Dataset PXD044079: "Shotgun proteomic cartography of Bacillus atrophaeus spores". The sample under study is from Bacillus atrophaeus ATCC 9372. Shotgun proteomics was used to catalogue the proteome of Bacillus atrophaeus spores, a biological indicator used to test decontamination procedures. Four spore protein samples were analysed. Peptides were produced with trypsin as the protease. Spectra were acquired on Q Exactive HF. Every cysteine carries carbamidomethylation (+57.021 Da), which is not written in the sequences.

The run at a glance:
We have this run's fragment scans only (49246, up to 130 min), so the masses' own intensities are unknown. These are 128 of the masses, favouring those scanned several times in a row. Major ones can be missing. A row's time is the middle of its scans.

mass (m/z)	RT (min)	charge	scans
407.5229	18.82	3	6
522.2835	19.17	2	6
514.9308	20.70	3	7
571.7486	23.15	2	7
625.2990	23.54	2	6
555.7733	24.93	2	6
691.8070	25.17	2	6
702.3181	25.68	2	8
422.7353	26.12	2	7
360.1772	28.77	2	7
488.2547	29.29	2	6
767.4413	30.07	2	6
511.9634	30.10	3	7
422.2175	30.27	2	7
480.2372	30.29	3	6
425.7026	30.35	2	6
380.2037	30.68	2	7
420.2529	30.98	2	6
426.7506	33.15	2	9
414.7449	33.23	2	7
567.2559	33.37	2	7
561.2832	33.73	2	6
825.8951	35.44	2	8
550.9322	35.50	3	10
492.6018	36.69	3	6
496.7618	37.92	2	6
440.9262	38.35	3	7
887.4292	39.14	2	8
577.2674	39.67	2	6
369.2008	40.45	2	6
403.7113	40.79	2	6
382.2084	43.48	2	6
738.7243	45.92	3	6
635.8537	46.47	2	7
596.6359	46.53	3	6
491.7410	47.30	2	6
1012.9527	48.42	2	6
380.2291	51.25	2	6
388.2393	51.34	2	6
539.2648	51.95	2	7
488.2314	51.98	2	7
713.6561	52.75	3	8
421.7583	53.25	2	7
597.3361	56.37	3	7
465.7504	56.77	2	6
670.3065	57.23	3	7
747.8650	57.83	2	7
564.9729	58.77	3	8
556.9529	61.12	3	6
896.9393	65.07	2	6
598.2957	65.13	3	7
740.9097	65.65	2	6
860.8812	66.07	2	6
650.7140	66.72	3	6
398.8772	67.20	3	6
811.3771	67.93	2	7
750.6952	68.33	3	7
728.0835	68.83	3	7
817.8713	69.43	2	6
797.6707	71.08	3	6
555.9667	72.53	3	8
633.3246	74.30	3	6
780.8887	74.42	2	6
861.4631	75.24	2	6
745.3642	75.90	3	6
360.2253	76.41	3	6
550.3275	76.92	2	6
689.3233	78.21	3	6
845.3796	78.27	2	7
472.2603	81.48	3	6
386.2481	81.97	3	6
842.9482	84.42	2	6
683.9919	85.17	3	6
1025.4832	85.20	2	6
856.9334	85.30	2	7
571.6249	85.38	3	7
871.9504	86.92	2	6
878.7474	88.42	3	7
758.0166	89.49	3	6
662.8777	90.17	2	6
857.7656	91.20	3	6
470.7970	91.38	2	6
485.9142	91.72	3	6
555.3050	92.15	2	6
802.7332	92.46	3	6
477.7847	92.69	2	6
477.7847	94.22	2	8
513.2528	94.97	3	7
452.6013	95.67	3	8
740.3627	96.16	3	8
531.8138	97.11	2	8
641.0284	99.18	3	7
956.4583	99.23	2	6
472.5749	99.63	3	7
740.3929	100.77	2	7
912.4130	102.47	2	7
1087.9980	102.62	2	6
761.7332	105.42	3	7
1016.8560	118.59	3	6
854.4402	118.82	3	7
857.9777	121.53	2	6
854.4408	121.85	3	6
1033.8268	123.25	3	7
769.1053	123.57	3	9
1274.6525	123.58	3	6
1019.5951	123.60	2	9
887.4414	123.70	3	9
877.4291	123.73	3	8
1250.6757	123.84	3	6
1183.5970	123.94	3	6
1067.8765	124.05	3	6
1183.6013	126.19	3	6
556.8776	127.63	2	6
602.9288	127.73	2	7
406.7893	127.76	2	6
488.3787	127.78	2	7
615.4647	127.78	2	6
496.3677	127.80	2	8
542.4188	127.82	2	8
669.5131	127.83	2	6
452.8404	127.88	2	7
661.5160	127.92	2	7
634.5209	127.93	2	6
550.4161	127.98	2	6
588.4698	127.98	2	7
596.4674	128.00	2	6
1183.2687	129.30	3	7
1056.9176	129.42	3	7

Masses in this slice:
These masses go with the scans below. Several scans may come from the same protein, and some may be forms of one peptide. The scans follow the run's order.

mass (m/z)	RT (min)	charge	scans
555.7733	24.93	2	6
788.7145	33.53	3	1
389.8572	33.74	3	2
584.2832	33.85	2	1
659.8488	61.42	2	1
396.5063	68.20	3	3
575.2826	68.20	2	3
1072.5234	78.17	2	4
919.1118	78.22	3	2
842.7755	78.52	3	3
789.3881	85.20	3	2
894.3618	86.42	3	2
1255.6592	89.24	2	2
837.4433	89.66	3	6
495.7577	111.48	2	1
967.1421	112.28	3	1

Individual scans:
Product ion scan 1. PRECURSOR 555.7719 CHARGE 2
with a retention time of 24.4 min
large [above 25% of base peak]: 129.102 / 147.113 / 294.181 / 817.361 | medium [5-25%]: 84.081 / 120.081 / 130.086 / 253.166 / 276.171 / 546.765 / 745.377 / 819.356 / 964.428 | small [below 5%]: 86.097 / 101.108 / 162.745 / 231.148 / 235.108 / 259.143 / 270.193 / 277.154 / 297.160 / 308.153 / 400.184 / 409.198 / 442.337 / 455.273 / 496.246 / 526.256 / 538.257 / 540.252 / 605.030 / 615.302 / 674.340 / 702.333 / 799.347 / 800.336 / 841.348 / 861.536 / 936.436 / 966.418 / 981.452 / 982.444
Annotation:
147.113 y1
294.181 y2
841.348 y7
270.193 b2
455.273 b4
615.302 b5
308.153 b5 2+
702.333 b6
817.361 b7
964.428 b8
129.102 y1-H2O
130.086 y1-NH3
276.171 y2-H2O
277.154 y2-NH3
253.166 b2-NH3
799.347 b7-H2O
800.336 b7-NH3
674.340 a6
936.436 a8
546.765 prec-H2O 2+
84.081 K-NH3 immonium
86.097 L/I immonium
101.108 K immonium
120.081 F immonium
Best match: LRANCSDFK - firm
Source protein: Cell wall hydrolase (BATR1942_19960, A0ABM5M444)

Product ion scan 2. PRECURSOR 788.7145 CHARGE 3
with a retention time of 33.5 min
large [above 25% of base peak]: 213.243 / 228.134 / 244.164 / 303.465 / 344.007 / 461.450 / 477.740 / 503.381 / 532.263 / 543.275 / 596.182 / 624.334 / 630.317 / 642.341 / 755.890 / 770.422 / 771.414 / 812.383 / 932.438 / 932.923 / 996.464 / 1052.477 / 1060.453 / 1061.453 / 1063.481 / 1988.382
Annotation:
228.134 b3
812.383 b8
932.438 y16-NH3 2+
996.464 y17-NH3 2+
Best match: GAVQQQEAQQHEGTLQQQEAR - tentative
Source protein: Spore outer coat protein (BATR1942_03510, A0ABN3ZBU1), if the peptide is right

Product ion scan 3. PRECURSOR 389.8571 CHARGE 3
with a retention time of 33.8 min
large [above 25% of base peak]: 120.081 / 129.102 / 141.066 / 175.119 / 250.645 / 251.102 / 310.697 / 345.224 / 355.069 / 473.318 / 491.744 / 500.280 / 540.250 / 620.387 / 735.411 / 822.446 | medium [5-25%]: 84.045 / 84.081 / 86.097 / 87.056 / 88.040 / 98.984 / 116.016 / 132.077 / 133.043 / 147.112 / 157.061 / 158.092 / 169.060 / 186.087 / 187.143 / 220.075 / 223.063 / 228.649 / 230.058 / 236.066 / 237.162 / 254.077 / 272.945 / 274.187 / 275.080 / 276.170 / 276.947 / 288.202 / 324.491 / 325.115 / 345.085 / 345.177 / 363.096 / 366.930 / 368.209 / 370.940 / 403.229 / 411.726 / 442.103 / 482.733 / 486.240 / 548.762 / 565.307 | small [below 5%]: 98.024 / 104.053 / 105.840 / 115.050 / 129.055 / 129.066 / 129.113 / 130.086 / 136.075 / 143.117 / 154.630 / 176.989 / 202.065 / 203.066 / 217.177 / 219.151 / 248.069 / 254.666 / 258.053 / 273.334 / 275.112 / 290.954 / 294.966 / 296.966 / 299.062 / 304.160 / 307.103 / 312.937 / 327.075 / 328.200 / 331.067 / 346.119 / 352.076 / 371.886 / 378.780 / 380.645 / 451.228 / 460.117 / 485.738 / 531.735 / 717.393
Annotation:
175.119 y1
288.202 y2
345.224 y3
473.318 y4
237.162 y4 2+
620.387 y5
310.697 y5 2+
735.411 y6
368.209 y6 2+
822.446 y7
411.726 y7 2+
491.744 y8 2+
548.762 y9 2+
186.087 b2
346.119 b3
328.200 y3-NH3
228.649 y4-NH3 2+
482.733 y8-H2O 2+
540.250 y9-NH3 2+
169.060 b2-NH3
158.092 a2
203.066 internal SD
220.075 internal CS-CO
230.058 internal CS-H2O
248.069 internal CS
275.080 internal NC
276.170 internal FK
345.085 internal CSD-H2O
363.096 internal CSD
84.081 K-NH3 immonium
86.097 L/I immonium
87.056 N immonium
88.040 D immonium
120.081 F immonium
129.113 R immonium
133.043 C(cam) immonium
Best match: ANCSDFKGLR - firm
Source protein: Cell wall hydrolase (BATR1942_19960, A0ABM5M444)

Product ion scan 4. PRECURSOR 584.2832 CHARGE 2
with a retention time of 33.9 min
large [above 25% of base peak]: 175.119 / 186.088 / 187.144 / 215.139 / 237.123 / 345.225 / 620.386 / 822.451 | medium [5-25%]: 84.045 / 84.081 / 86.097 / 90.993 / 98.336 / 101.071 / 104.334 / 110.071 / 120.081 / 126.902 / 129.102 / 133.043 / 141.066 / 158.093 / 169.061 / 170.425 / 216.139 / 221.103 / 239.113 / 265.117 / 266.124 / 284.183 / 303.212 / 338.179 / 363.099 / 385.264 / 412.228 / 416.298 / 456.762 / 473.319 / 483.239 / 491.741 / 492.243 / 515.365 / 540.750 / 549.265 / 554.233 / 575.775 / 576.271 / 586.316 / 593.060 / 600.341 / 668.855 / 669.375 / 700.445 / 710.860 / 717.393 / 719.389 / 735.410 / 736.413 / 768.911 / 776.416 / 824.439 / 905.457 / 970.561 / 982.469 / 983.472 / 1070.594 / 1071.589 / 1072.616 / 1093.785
Same neutral mass as scan 3, at another charge and at about the same time. Recurring here: that scan's b2, y1, y3, y4, y5, y6, y7 and y8 2+.
Annotation:
175.119 y1
345.225 y3
473.319 y4
620.386 y5
735.410 y6
822.451 y7
982.469 y8
491.741 y8 2+
186.088 b2
717.393 y6-H2O
169.061 b2-NH3
158.093 a2
575.775 prec-NH3 2+
363.099 internal CSD
84.081 K-NH3 immonium
86.097 L/I immonium
120.081 F immonium
133.043 C(cam) immonium
492.243 y8 2+ M+1
983.472 y8 M+1
Best match: ANCSDFKGLR - firm
Source protein: Cell wall hydrolase (BATR1942_19960, A0ABM5M444)
Likely interfering peptide: TLVTHQTGPDGQVIKR/3 at m/z 583.99, with b2 215.139, y2 303.212, y3 416.298, y4 515.365, y6 700.445, y10 1070.594

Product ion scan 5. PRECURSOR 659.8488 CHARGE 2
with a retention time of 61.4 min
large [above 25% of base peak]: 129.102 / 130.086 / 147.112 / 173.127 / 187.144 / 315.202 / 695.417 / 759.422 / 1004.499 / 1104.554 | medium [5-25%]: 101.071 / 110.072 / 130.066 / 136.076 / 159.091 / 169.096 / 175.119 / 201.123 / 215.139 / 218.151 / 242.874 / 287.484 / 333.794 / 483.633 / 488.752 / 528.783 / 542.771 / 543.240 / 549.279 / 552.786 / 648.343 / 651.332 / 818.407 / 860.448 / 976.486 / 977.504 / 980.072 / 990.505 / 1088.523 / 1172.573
Annotation:
147.112 y1
218.151 y2
315.202 y3
648.343 y5
990.505 y8
1104.554 y9
552.786 y9 2+
215.139 b2
818.407 b7
1004.499 b8
1172.573 b10
129.102 y1-H2O
130.086 y1-NH3
201.123 y2-NH3
542.771 b9-NH3 2+
187.144 a2
651.332 prec-NH3 2+
169.096 internal PA
159.091 W immonium
Best match: TINGERFWPAK - firm
Source protein: Cell wall hydrolase (BATR1942_19960, A0ABM5M444)

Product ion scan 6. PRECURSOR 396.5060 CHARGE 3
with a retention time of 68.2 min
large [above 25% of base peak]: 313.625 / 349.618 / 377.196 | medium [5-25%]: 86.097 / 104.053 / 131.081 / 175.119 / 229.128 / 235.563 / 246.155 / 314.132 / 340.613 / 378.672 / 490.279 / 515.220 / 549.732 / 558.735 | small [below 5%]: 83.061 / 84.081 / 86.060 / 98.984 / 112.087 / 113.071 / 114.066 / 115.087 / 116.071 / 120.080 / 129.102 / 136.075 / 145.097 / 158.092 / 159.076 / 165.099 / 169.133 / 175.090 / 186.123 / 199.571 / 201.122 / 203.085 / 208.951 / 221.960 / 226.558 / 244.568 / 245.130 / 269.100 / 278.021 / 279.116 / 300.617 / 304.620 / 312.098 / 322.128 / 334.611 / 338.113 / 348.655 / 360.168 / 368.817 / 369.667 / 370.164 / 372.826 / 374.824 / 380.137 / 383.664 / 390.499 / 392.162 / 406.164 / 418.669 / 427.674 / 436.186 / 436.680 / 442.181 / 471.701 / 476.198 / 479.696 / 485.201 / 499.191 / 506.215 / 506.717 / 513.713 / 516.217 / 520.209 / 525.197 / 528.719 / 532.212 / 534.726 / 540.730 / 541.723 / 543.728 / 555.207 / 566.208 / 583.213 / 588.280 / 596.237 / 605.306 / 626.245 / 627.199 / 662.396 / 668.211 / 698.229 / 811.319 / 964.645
Annotation:
175.119 y1
246.155 y2
377.196 y3
490.279 y4
605.306 y5
436.186 y7 2+
471.701 y8 2+
515.220 y9 2+
558.735 y10 2+
372.826 y10 3+
159.076 b2
698.229 b7
811.319 b8
158.092 y1-NH3
229.128 y2-NH3
360.168 y3-NH3
588.280 y5-NH3
427.674 y7-NH3 2+
506.215 y9-H2O 2+
549.732 y10-H2O 2+
131.081 a2
390.499 prec-H2O 3+
175.090 internal MA-CO
203.085 internal MA
245.130 internal LM
86.097 L/I immonium
104.053 M immonium
112.087 R-NH3 immonium
506.717 y9-H2O 2+ M+1
Best match: ASSADIDLMAR plus a calcium ion in place of two protons (+37.947 Da), site not determined - good
Source protein: Cell wall hydrolase (BATR1942_19960, A0ABM5M444)

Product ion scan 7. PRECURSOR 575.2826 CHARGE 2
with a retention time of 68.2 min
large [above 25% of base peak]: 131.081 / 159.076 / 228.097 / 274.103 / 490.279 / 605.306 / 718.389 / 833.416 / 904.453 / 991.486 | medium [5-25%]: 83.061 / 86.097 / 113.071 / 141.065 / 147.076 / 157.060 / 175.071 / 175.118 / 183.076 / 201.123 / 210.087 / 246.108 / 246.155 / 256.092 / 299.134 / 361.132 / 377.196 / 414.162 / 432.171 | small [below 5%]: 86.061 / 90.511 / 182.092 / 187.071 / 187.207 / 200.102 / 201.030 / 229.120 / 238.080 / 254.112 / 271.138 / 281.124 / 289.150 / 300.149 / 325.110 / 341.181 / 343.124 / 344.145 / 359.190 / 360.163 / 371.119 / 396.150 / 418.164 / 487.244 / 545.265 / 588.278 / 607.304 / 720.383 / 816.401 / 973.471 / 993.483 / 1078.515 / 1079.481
Compared with scan 6, the neutral mass is about 37.95 Da lighter. Recurring here: scan 6's b2, y1, y2, y3, y4 and y5.
Annotation:
175.118 y1
246.155 y2
377.196 y3
490.279 y4
605.306 y5
718.389 y6
833.416 y7
904.453 y8
991.486 y9
1078.515 y10
159.076 b2
246.108 b3
432.171 b5
588.278 y5-NH3
973.471 y9-H2O
487.244 y9-H2O 2+
141.065 b2-H2O
228.097 b3-H2O
299.134 b4-H2O
414.162 b5-H2O
131.081 a2
147.076 internal SS-CO
157.060 internal SS-H2O
175.071 internal SS
187.071 internal AD
201.123 internal DI-CO
229.120 internal DI
256.092 internal SAD-H2O
274.103 internal SAD
344.145 internal DID
361.132 internal SSAD
86.097 L/I immonium
Best match: ASSADIDLMAR - firm
Source protein: Cell wall hydrolase (BATR1942_19960, A0ABM5M444)

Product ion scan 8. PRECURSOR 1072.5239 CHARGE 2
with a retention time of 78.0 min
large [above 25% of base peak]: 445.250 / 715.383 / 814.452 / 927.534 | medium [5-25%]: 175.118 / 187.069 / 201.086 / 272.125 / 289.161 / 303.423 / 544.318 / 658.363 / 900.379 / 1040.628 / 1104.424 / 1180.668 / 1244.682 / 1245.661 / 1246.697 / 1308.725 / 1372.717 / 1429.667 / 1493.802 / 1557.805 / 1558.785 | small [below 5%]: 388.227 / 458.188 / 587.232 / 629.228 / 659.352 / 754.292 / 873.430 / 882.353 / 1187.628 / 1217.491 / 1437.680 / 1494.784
Annotation:
175.118 y1
289.161 y2
388.227 y3
445.250 y4
544.318 y5
658.363 y6
715.383 y7
814.452 y8
927.534 y9
1040.628 y10
1244.682 y12
1372.717 y13
1557.805 y15
201.086 b2
272.125 b3
458.188 b5
587.232 b6
900.379 b9
1104.424 b11
1217.491 b12
1429.667 b14
754.292 b8-H2O
882.353 b9-H2O
187.069 internal EG
Best match: AEAEGEGQQGM(+15.99)LLVGNVGVNR - firm
Source protein: Cell wall hydrolase (BATR1942_19960, A0ABM5M444)

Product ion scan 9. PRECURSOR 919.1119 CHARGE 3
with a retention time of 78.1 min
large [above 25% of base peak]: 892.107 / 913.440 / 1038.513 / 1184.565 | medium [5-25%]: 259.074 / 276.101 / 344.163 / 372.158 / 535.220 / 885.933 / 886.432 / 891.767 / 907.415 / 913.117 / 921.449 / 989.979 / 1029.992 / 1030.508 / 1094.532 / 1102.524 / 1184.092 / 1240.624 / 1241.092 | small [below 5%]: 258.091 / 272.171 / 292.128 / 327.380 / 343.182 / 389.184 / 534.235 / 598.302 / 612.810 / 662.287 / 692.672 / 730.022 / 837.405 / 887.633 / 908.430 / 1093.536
Annotation:
272.171 y2
885.933 y14 2+
921.449 y15 2+
989.979 y16 2+
1038.513 y17 2+
1102.524 y18 2+
1184.092 y19 2+
1240.624 y20 2+
276.101 b2
389.184 b3
1029.992 y17-NH3 2+
1093.536 y18-H2O 2+
258.091 b2-H2O
259.074 b2-NH3
372.158 b3-NH3
534.235 b4-H2O
535.220 b4-NH3
662.287 b5-H2O
913.117 prec-H2O 3+
913.440 prec-NH3 3+
292.128 internal YQ
886.432 y14 2+ M+1
Best match: QM(+15.99)IYQPHAFEAVTHGYFYQRPR - good
Source protein: Cell wall hydrolase (BATR1942_19960, A0ABM5M444)

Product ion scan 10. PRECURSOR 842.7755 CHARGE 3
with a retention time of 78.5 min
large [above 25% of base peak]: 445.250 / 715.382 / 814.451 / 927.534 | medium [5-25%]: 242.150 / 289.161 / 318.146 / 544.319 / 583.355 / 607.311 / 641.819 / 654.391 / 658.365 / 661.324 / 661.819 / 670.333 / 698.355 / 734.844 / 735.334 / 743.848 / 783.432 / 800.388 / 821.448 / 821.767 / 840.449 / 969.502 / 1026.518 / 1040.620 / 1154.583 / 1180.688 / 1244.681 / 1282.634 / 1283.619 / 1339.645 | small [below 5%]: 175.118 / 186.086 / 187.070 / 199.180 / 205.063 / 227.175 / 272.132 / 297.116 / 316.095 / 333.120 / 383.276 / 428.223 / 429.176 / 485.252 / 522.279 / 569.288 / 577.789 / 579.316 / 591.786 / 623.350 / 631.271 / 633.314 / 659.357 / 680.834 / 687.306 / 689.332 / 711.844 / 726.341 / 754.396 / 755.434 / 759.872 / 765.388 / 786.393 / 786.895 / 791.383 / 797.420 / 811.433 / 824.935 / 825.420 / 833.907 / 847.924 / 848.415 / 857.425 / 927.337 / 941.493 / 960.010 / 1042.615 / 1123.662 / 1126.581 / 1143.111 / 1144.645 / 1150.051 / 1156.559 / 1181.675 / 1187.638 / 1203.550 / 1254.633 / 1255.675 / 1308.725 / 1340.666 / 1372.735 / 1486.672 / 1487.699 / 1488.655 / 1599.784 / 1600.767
Compared with scan 8, the neutral mass is about 382.27 Da heavier. Recurring here: that scan's y5, y6, y7, y8, y9, y10, y12 and y13. Shifted by that mass: scan 8's b2 to 583.355 (b5 here), b3 to 654.391 (b6 here), b5 to 840.449 (b8 here), b6 to 969.502 (b9 here), b9 to 1282.634 (b12 here).
Annotation:
175.118 y1
289.161 y2
445.250 y4
544.319 y5
658.365 y6
715.382 y7
814.451 y8
927.534 y9
1040.620 y10
1244.681 y12
1372.735 y13
227.175 b2
383.276 b3
583.355 b5
654.391 b6
783.432 b7
840.449 b8
969.502 b9
485.252 b9 2+
1026.518 b10
1154.583 b11
577.789 b11 2+
1282.634 b12
641.819 b12 2+
1339.645 b13
670.333 b13 2+
743.848 b14 2+
1599.784 b15
800.388 b15 2+
272.132 y2-NH3
428.223 y4-NH3
698.355 y7-NH3
797.420 y8-NH3
633.314 b12-NH3 2+
661.324 b13-H2O 2+
661.819 b13-NH3 2+
734.844 b14-H2O 2+
735.334 b14-NH3 2+
791.383 b15-H2O 2+
847.924 b16-H2O 2+
848.415 b16-NH3 2+
199.180 a2
755.434 a7
1126.581 a11
1254.633 a12
186.086 internal GQ
187.070 internal EG
205.063 internal GM(+15.99)
318.146 internal GM(+15.99)L
333.120 internal QGM(+15.99)
Best match: LLRAEAEGEGQQGM(+15.99)LLVGNVGVNR - firm
Source protein: Cell wall hydrolase (BATR1942_19960, A0ABM5M444)

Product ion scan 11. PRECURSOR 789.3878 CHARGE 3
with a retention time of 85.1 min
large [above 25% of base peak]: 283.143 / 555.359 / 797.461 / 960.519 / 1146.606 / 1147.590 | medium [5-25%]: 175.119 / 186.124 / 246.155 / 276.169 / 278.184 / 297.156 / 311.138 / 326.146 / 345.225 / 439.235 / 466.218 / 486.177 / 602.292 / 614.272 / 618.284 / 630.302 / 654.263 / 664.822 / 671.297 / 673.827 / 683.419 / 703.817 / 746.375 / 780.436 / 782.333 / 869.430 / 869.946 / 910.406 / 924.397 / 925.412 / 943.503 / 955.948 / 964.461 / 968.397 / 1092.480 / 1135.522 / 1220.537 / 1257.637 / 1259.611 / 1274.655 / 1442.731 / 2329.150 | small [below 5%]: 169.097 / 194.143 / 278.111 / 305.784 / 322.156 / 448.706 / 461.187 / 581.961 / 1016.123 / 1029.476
Annotation:
175.119 y1
246.155 y2
345.225 y3
555.359 y5
278.184 y5 2+
683.419 y6
797.461 y7
960.519 y8
1146.606 y9
1274.655 y10
1442.731 y12
964.461 y17 2+
311.138 b2
439.235 b3
297.156 b5 2+
924.397 b8
1092.480 b10
1220.537 b11
703.817 b12 2+
780.436 y7-NH3
943.503 y8-NH3
1257.637 y10-NH3
955.948 y17-NH3 2+
283.143 a2
169.097 internal PA
276.169 internal FK
278.111 internal YN
326.146 internal PGGN
486.177 internal PGGNC
Best match: YFKPGGNCPAQWYNQPLVAR - firm
Source protein: Cell wall hydrolase (BATR1942_19960, A0ABM5M444)

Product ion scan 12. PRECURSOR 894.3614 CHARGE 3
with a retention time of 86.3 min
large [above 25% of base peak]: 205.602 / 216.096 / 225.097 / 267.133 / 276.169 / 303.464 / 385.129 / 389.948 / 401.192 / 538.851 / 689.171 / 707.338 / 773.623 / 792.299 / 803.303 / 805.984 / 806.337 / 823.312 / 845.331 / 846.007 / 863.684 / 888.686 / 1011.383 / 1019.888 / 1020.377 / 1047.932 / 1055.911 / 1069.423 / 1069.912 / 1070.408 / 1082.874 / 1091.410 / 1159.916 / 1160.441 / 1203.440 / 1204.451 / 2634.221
Annotation:
267.133 y2
773.623 y18 3+
276.169 b2
1019.888 b16 2+
1069.423 b17 2+
1011.383 b16-NH3 2+
888.686 prec-NH3 3+
385.129 internal SHC
Best match: FKSHCFYQPTAETCENVYNTF with a calcium ion in place of two protons (+37.947 Da) (unlocalised) - tentative
Source protein: Cell wall hydrolase (BATR1942_19960, A0ABM5M444), if the peptide is right

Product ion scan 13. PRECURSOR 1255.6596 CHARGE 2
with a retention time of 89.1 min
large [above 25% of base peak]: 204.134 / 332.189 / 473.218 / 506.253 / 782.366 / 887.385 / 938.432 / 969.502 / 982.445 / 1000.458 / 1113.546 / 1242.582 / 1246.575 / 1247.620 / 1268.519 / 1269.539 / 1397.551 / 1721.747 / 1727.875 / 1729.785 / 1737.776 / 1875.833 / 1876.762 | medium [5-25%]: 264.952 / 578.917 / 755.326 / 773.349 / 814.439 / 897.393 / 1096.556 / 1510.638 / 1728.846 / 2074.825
Annotation:
814.439 y8
1727.875 y17
969.502 b9
Best match: LLRAEAEGEGQQGMLLVGNVGVNR - tentative
Source protein: Cell wall hydrolase (BATR1942_19960, A0ABM5M444), if the peptide is right

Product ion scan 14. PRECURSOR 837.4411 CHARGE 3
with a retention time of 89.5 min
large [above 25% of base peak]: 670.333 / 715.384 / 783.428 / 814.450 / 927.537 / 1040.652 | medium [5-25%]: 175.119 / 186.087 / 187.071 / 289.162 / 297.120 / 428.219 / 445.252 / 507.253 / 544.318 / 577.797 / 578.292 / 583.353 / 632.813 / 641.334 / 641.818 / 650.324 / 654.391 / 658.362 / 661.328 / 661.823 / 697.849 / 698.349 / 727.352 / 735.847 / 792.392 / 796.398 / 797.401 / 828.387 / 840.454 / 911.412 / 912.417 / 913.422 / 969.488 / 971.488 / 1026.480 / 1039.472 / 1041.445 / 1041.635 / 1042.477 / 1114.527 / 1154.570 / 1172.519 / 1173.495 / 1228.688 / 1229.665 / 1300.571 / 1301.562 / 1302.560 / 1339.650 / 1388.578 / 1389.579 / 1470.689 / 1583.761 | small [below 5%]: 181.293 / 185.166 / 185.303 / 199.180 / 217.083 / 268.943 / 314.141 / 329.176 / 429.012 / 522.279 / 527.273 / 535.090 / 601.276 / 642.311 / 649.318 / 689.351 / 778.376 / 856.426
Against scan 10, this peptide measures about 16.00 Da lighter. The peaks in common include scan 10's y1, y2, y4, y5, y6, y7, y8 and y9. Shifted by that mass, divided by the ion's charge: that scan's b14 2+ to 735.847, b15 to 1583.761, b15 2+ to 792.392, y12 to 1228.688.
Annotation:
175.119 y1
289.162 y2
445.252 y4
544.318 y5
658.362 y6
715.384 y7
814.450 y8
927.537 y9
1228.688 y12
583.353 b5
654.391 b6
783.428 b7
840.454 b8
969.488 b9
1154.570 b11
577.797 b11 2+
641.818 b12 2+
1339.650 b13
670.333 b13 2+
1470.689 b14
735.847 b14 2+
1583.761 b15
792.392 b15 2+
428.219 y4-NH3
641.334 y6-NH3
698.349 y7-NH3
632.813 b12-H2O 2+
661.328 b13-H2O 2+
661.823 b13-NH3 2+
727.352 b14-NH3 2+
199.180 a2
186.087 internal GQ
187.071 internal EG
Best match: LLRAEAEGEGQQGMLLVGNVGVNR - firm
Source protein: Cell wall hydrolase (BATR1942_19960, A0ABM5M444)

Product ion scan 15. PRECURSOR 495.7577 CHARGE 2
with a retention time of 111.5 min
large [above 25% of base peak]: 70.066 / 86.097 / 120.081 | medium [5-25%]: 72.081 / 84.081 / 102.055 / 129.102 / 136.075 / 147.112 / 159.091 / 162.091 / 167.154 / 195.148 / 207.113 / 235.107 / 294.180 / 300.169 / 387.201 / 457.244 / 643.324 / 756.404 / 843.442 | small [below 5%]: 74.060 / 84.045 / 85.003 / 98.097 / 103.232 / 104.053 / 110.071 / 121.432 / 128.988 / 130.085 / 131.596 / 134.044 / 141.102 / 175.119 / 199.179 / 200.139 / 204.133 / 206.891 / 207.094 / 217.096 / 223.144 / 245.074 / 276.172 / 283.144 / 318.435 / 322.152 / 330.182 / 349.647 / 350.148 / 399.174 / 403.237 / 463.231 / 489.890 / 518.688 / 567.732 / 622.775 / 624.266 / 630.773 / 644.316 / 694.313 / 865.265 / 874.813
Annotation:
147.112 y1
294.180 y2
457.244 y3
643.324 y4
756.404 y5
843.442 y6
235.107 b2
129.102 y1-H2O
130.085 y1-NH3
276.172 y2-H2O
217.096 b2-H2O
330.182 b3-H2O
207.113 a2
300.169 internal LW
322.152 internal WY-CO
350.148 internal WY
387.201 internal SLW
463.231 internal LWY
84.081 K-NH3 immonium
86.097 L/I immonium
120.081 F immonium
136.075 Y immonium
159.091 W immonium
Best match: FSLWYFK - firm
Source protein: Cell wall hydrolase (BATR1942_19960, A0ABM5M444)

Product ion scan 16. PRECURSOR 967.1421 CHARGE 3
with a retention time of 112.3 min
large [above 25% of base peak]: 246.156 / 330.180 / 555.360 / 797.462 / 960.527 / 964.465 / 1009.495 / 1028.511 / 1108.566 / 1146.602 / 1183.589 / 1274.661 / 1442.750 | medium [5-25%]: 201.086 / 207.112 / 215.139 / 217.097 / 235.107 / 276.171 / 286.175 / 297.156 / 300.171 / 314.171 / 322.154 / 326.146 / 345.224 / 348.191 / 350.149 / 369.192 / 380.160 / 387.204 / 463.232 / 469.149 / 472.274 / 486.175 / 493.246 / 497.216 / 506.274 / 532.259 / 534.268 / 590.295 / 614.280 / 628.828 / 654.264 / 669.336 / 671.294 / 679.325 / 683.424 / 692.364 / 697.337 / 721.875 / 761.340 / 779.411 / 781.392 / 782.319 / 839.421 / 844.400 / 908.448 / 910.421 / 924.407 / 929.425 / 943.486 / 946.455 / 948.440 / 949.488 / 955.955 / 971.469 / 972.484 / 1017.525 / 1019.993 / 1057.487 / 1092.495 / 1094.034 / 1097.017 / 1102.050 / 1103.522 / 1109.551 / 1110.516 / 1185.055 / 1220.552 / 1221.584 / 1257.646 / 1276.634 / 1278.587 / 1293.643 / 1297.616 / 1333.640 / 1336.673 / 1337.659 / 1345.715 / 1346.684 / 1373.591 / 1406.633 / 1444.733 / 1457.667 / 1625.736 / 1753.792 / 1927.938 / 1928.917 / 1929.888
Relative to scan 11, this peptide measures about 533.26 Da heavier. Recurring here: that scan's y5, y6, y7, y8, y9, y10, y12 and y17 2+. Moved by the same mass: scan 11's b2 to 844.400 (b6 here), b3 to 972.484 (b7 here), b8 to 1457.667 (b12 here), b10 to 1625.736 (b14 here), b11 to 1753.792 (b15 here).
Annotation:
246.156 y2
345.224 y3
555.360 y5
683.424 y6
797.462 y7
960.527 y8
1146.602 y9
1274.661 y10
1345.715 y11
1442.750 y12
721.875 y12 2+
1927.938 y17
964.465 y17 2+
1028.511 y18 2+
1102.050 y19 2+
1276.634 y21 2+
235.107 b2
348.191 b3
534.268 b4
697.337 b5
844.400 b6
972.484 b7
1183.589 b10
1297.616 b11
1457.667 b12
1625.736 b14
1753.792 b15
943.486 y8-NH3
1257.646 y10-NH3
955.955 y17-NH3 2+
1019.993 y18-NH3 2+
217.097 b2-H2O
330.180 b3-H2O
679.325 b5-H2O
1108.566 b9-H2O
1109.551 b9-NH3
207.112 a2
506.274 a4
669.336 a5
276.171 internal FK
297.156 internal PAQ
300.171 internal LW
322.154 internal WY-CO
326.146 internal PGGN
350.149 internal WY
369.192 internal SLW-H2O
387.204 internal SLW
463.232 internal LWY
486.175 internal PGGNC
497.216 internal WYF
Best match: FSLWYFKPGGNCPAQWYNQPLVAR - firm
Source protein: Cell wall hydrolase (BATR1942_19960, A0ABM5M444)

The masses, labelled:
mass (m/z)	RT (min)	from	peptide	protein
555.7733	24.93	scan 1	LRANCSDFK	Cell wall hydrolase (A0ABM5M444)
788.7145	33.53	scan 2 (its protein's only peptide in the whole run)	GAVQQQEAQQHEGTLQQQEAR (uncertain)	Spore outer coat protein (A0ABN3ZBU1), if the peptide is right (rests on one peptide)
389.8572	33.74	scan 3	ANCSDFKGLR	Cell wall hydrolase (A0ABM5M444)
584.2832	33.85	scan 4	ANCSDFKGLR	Cell wall hydrolase (A0ABM5M444)
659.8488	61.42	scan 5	TINGERFWPAK	Cell wall hydrolase (A0ABM5M444)
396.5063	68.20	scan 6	ASSADIDLMAR + a calcium ion in place of two protons (+37.947 Da) (site open)	Cell wall hydrolase (A0ABM5M444)
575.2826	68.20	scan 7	ASSADIDLMAR	Cell wall hydrolase (A0ABM5M444)
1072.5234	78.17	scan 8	AEAEGEGQQGM(+15.99)LLVGNVGVNR	Cell wall hydrolase (A0ABM5M444)
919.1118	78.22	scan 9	QM(+15.99)IYQPHAFEAVTHGYFYQRPR	Cell wall hydrolase (A0ABM5M444)
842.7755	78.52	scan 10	LLRAEAEGEGQQGM(+15.99)LLVGNVGVNR	Cell wall hydrolase (A0ABM5M444)
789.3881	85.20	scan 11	YFKPGGNCPAQWYNQPLVAR	Cell wall hydrolase (A0ABM5M444)
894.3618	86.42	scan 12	FKSHCFYQPTAETCENVYNTF with a calcium ion in place of two protons (+37.947 Da) (unlocalised) (only a guess)	Cell wall hydrolase (A0ABM5M444), if the peptide is right
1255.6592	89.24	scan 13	LLRAEAEGEGQQGMLLVGNVGVNR (uncertain)	Cell wall hydrolase (A0ABM5M444), if the peptide is right
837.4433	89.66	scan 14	LLRAEAEGEGQQGMLLVGNVGVNR	Cell wall hydrolase (A0ABM5M444)
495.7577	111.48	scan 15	FSLWYFK	Cell wall hydrolase (A0ABM5M444)
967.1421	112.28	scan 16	FSLWYFKPGGNCPAQWYNQPLVAR	Cell wall hydrolase (A0ABM5M444)

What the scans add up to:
- Scans 1, 3, 4, 5, 6, 7, 8, 9, 10, 11, 14, 15 and 16: 10 peptides of Cell wall hydrolase (BATR1942_19960, A0ABM5M444). These scans cover residues 6-52, 56-77 and 87-121 of its 142 residues. Scans 12 and 13 may belong here too.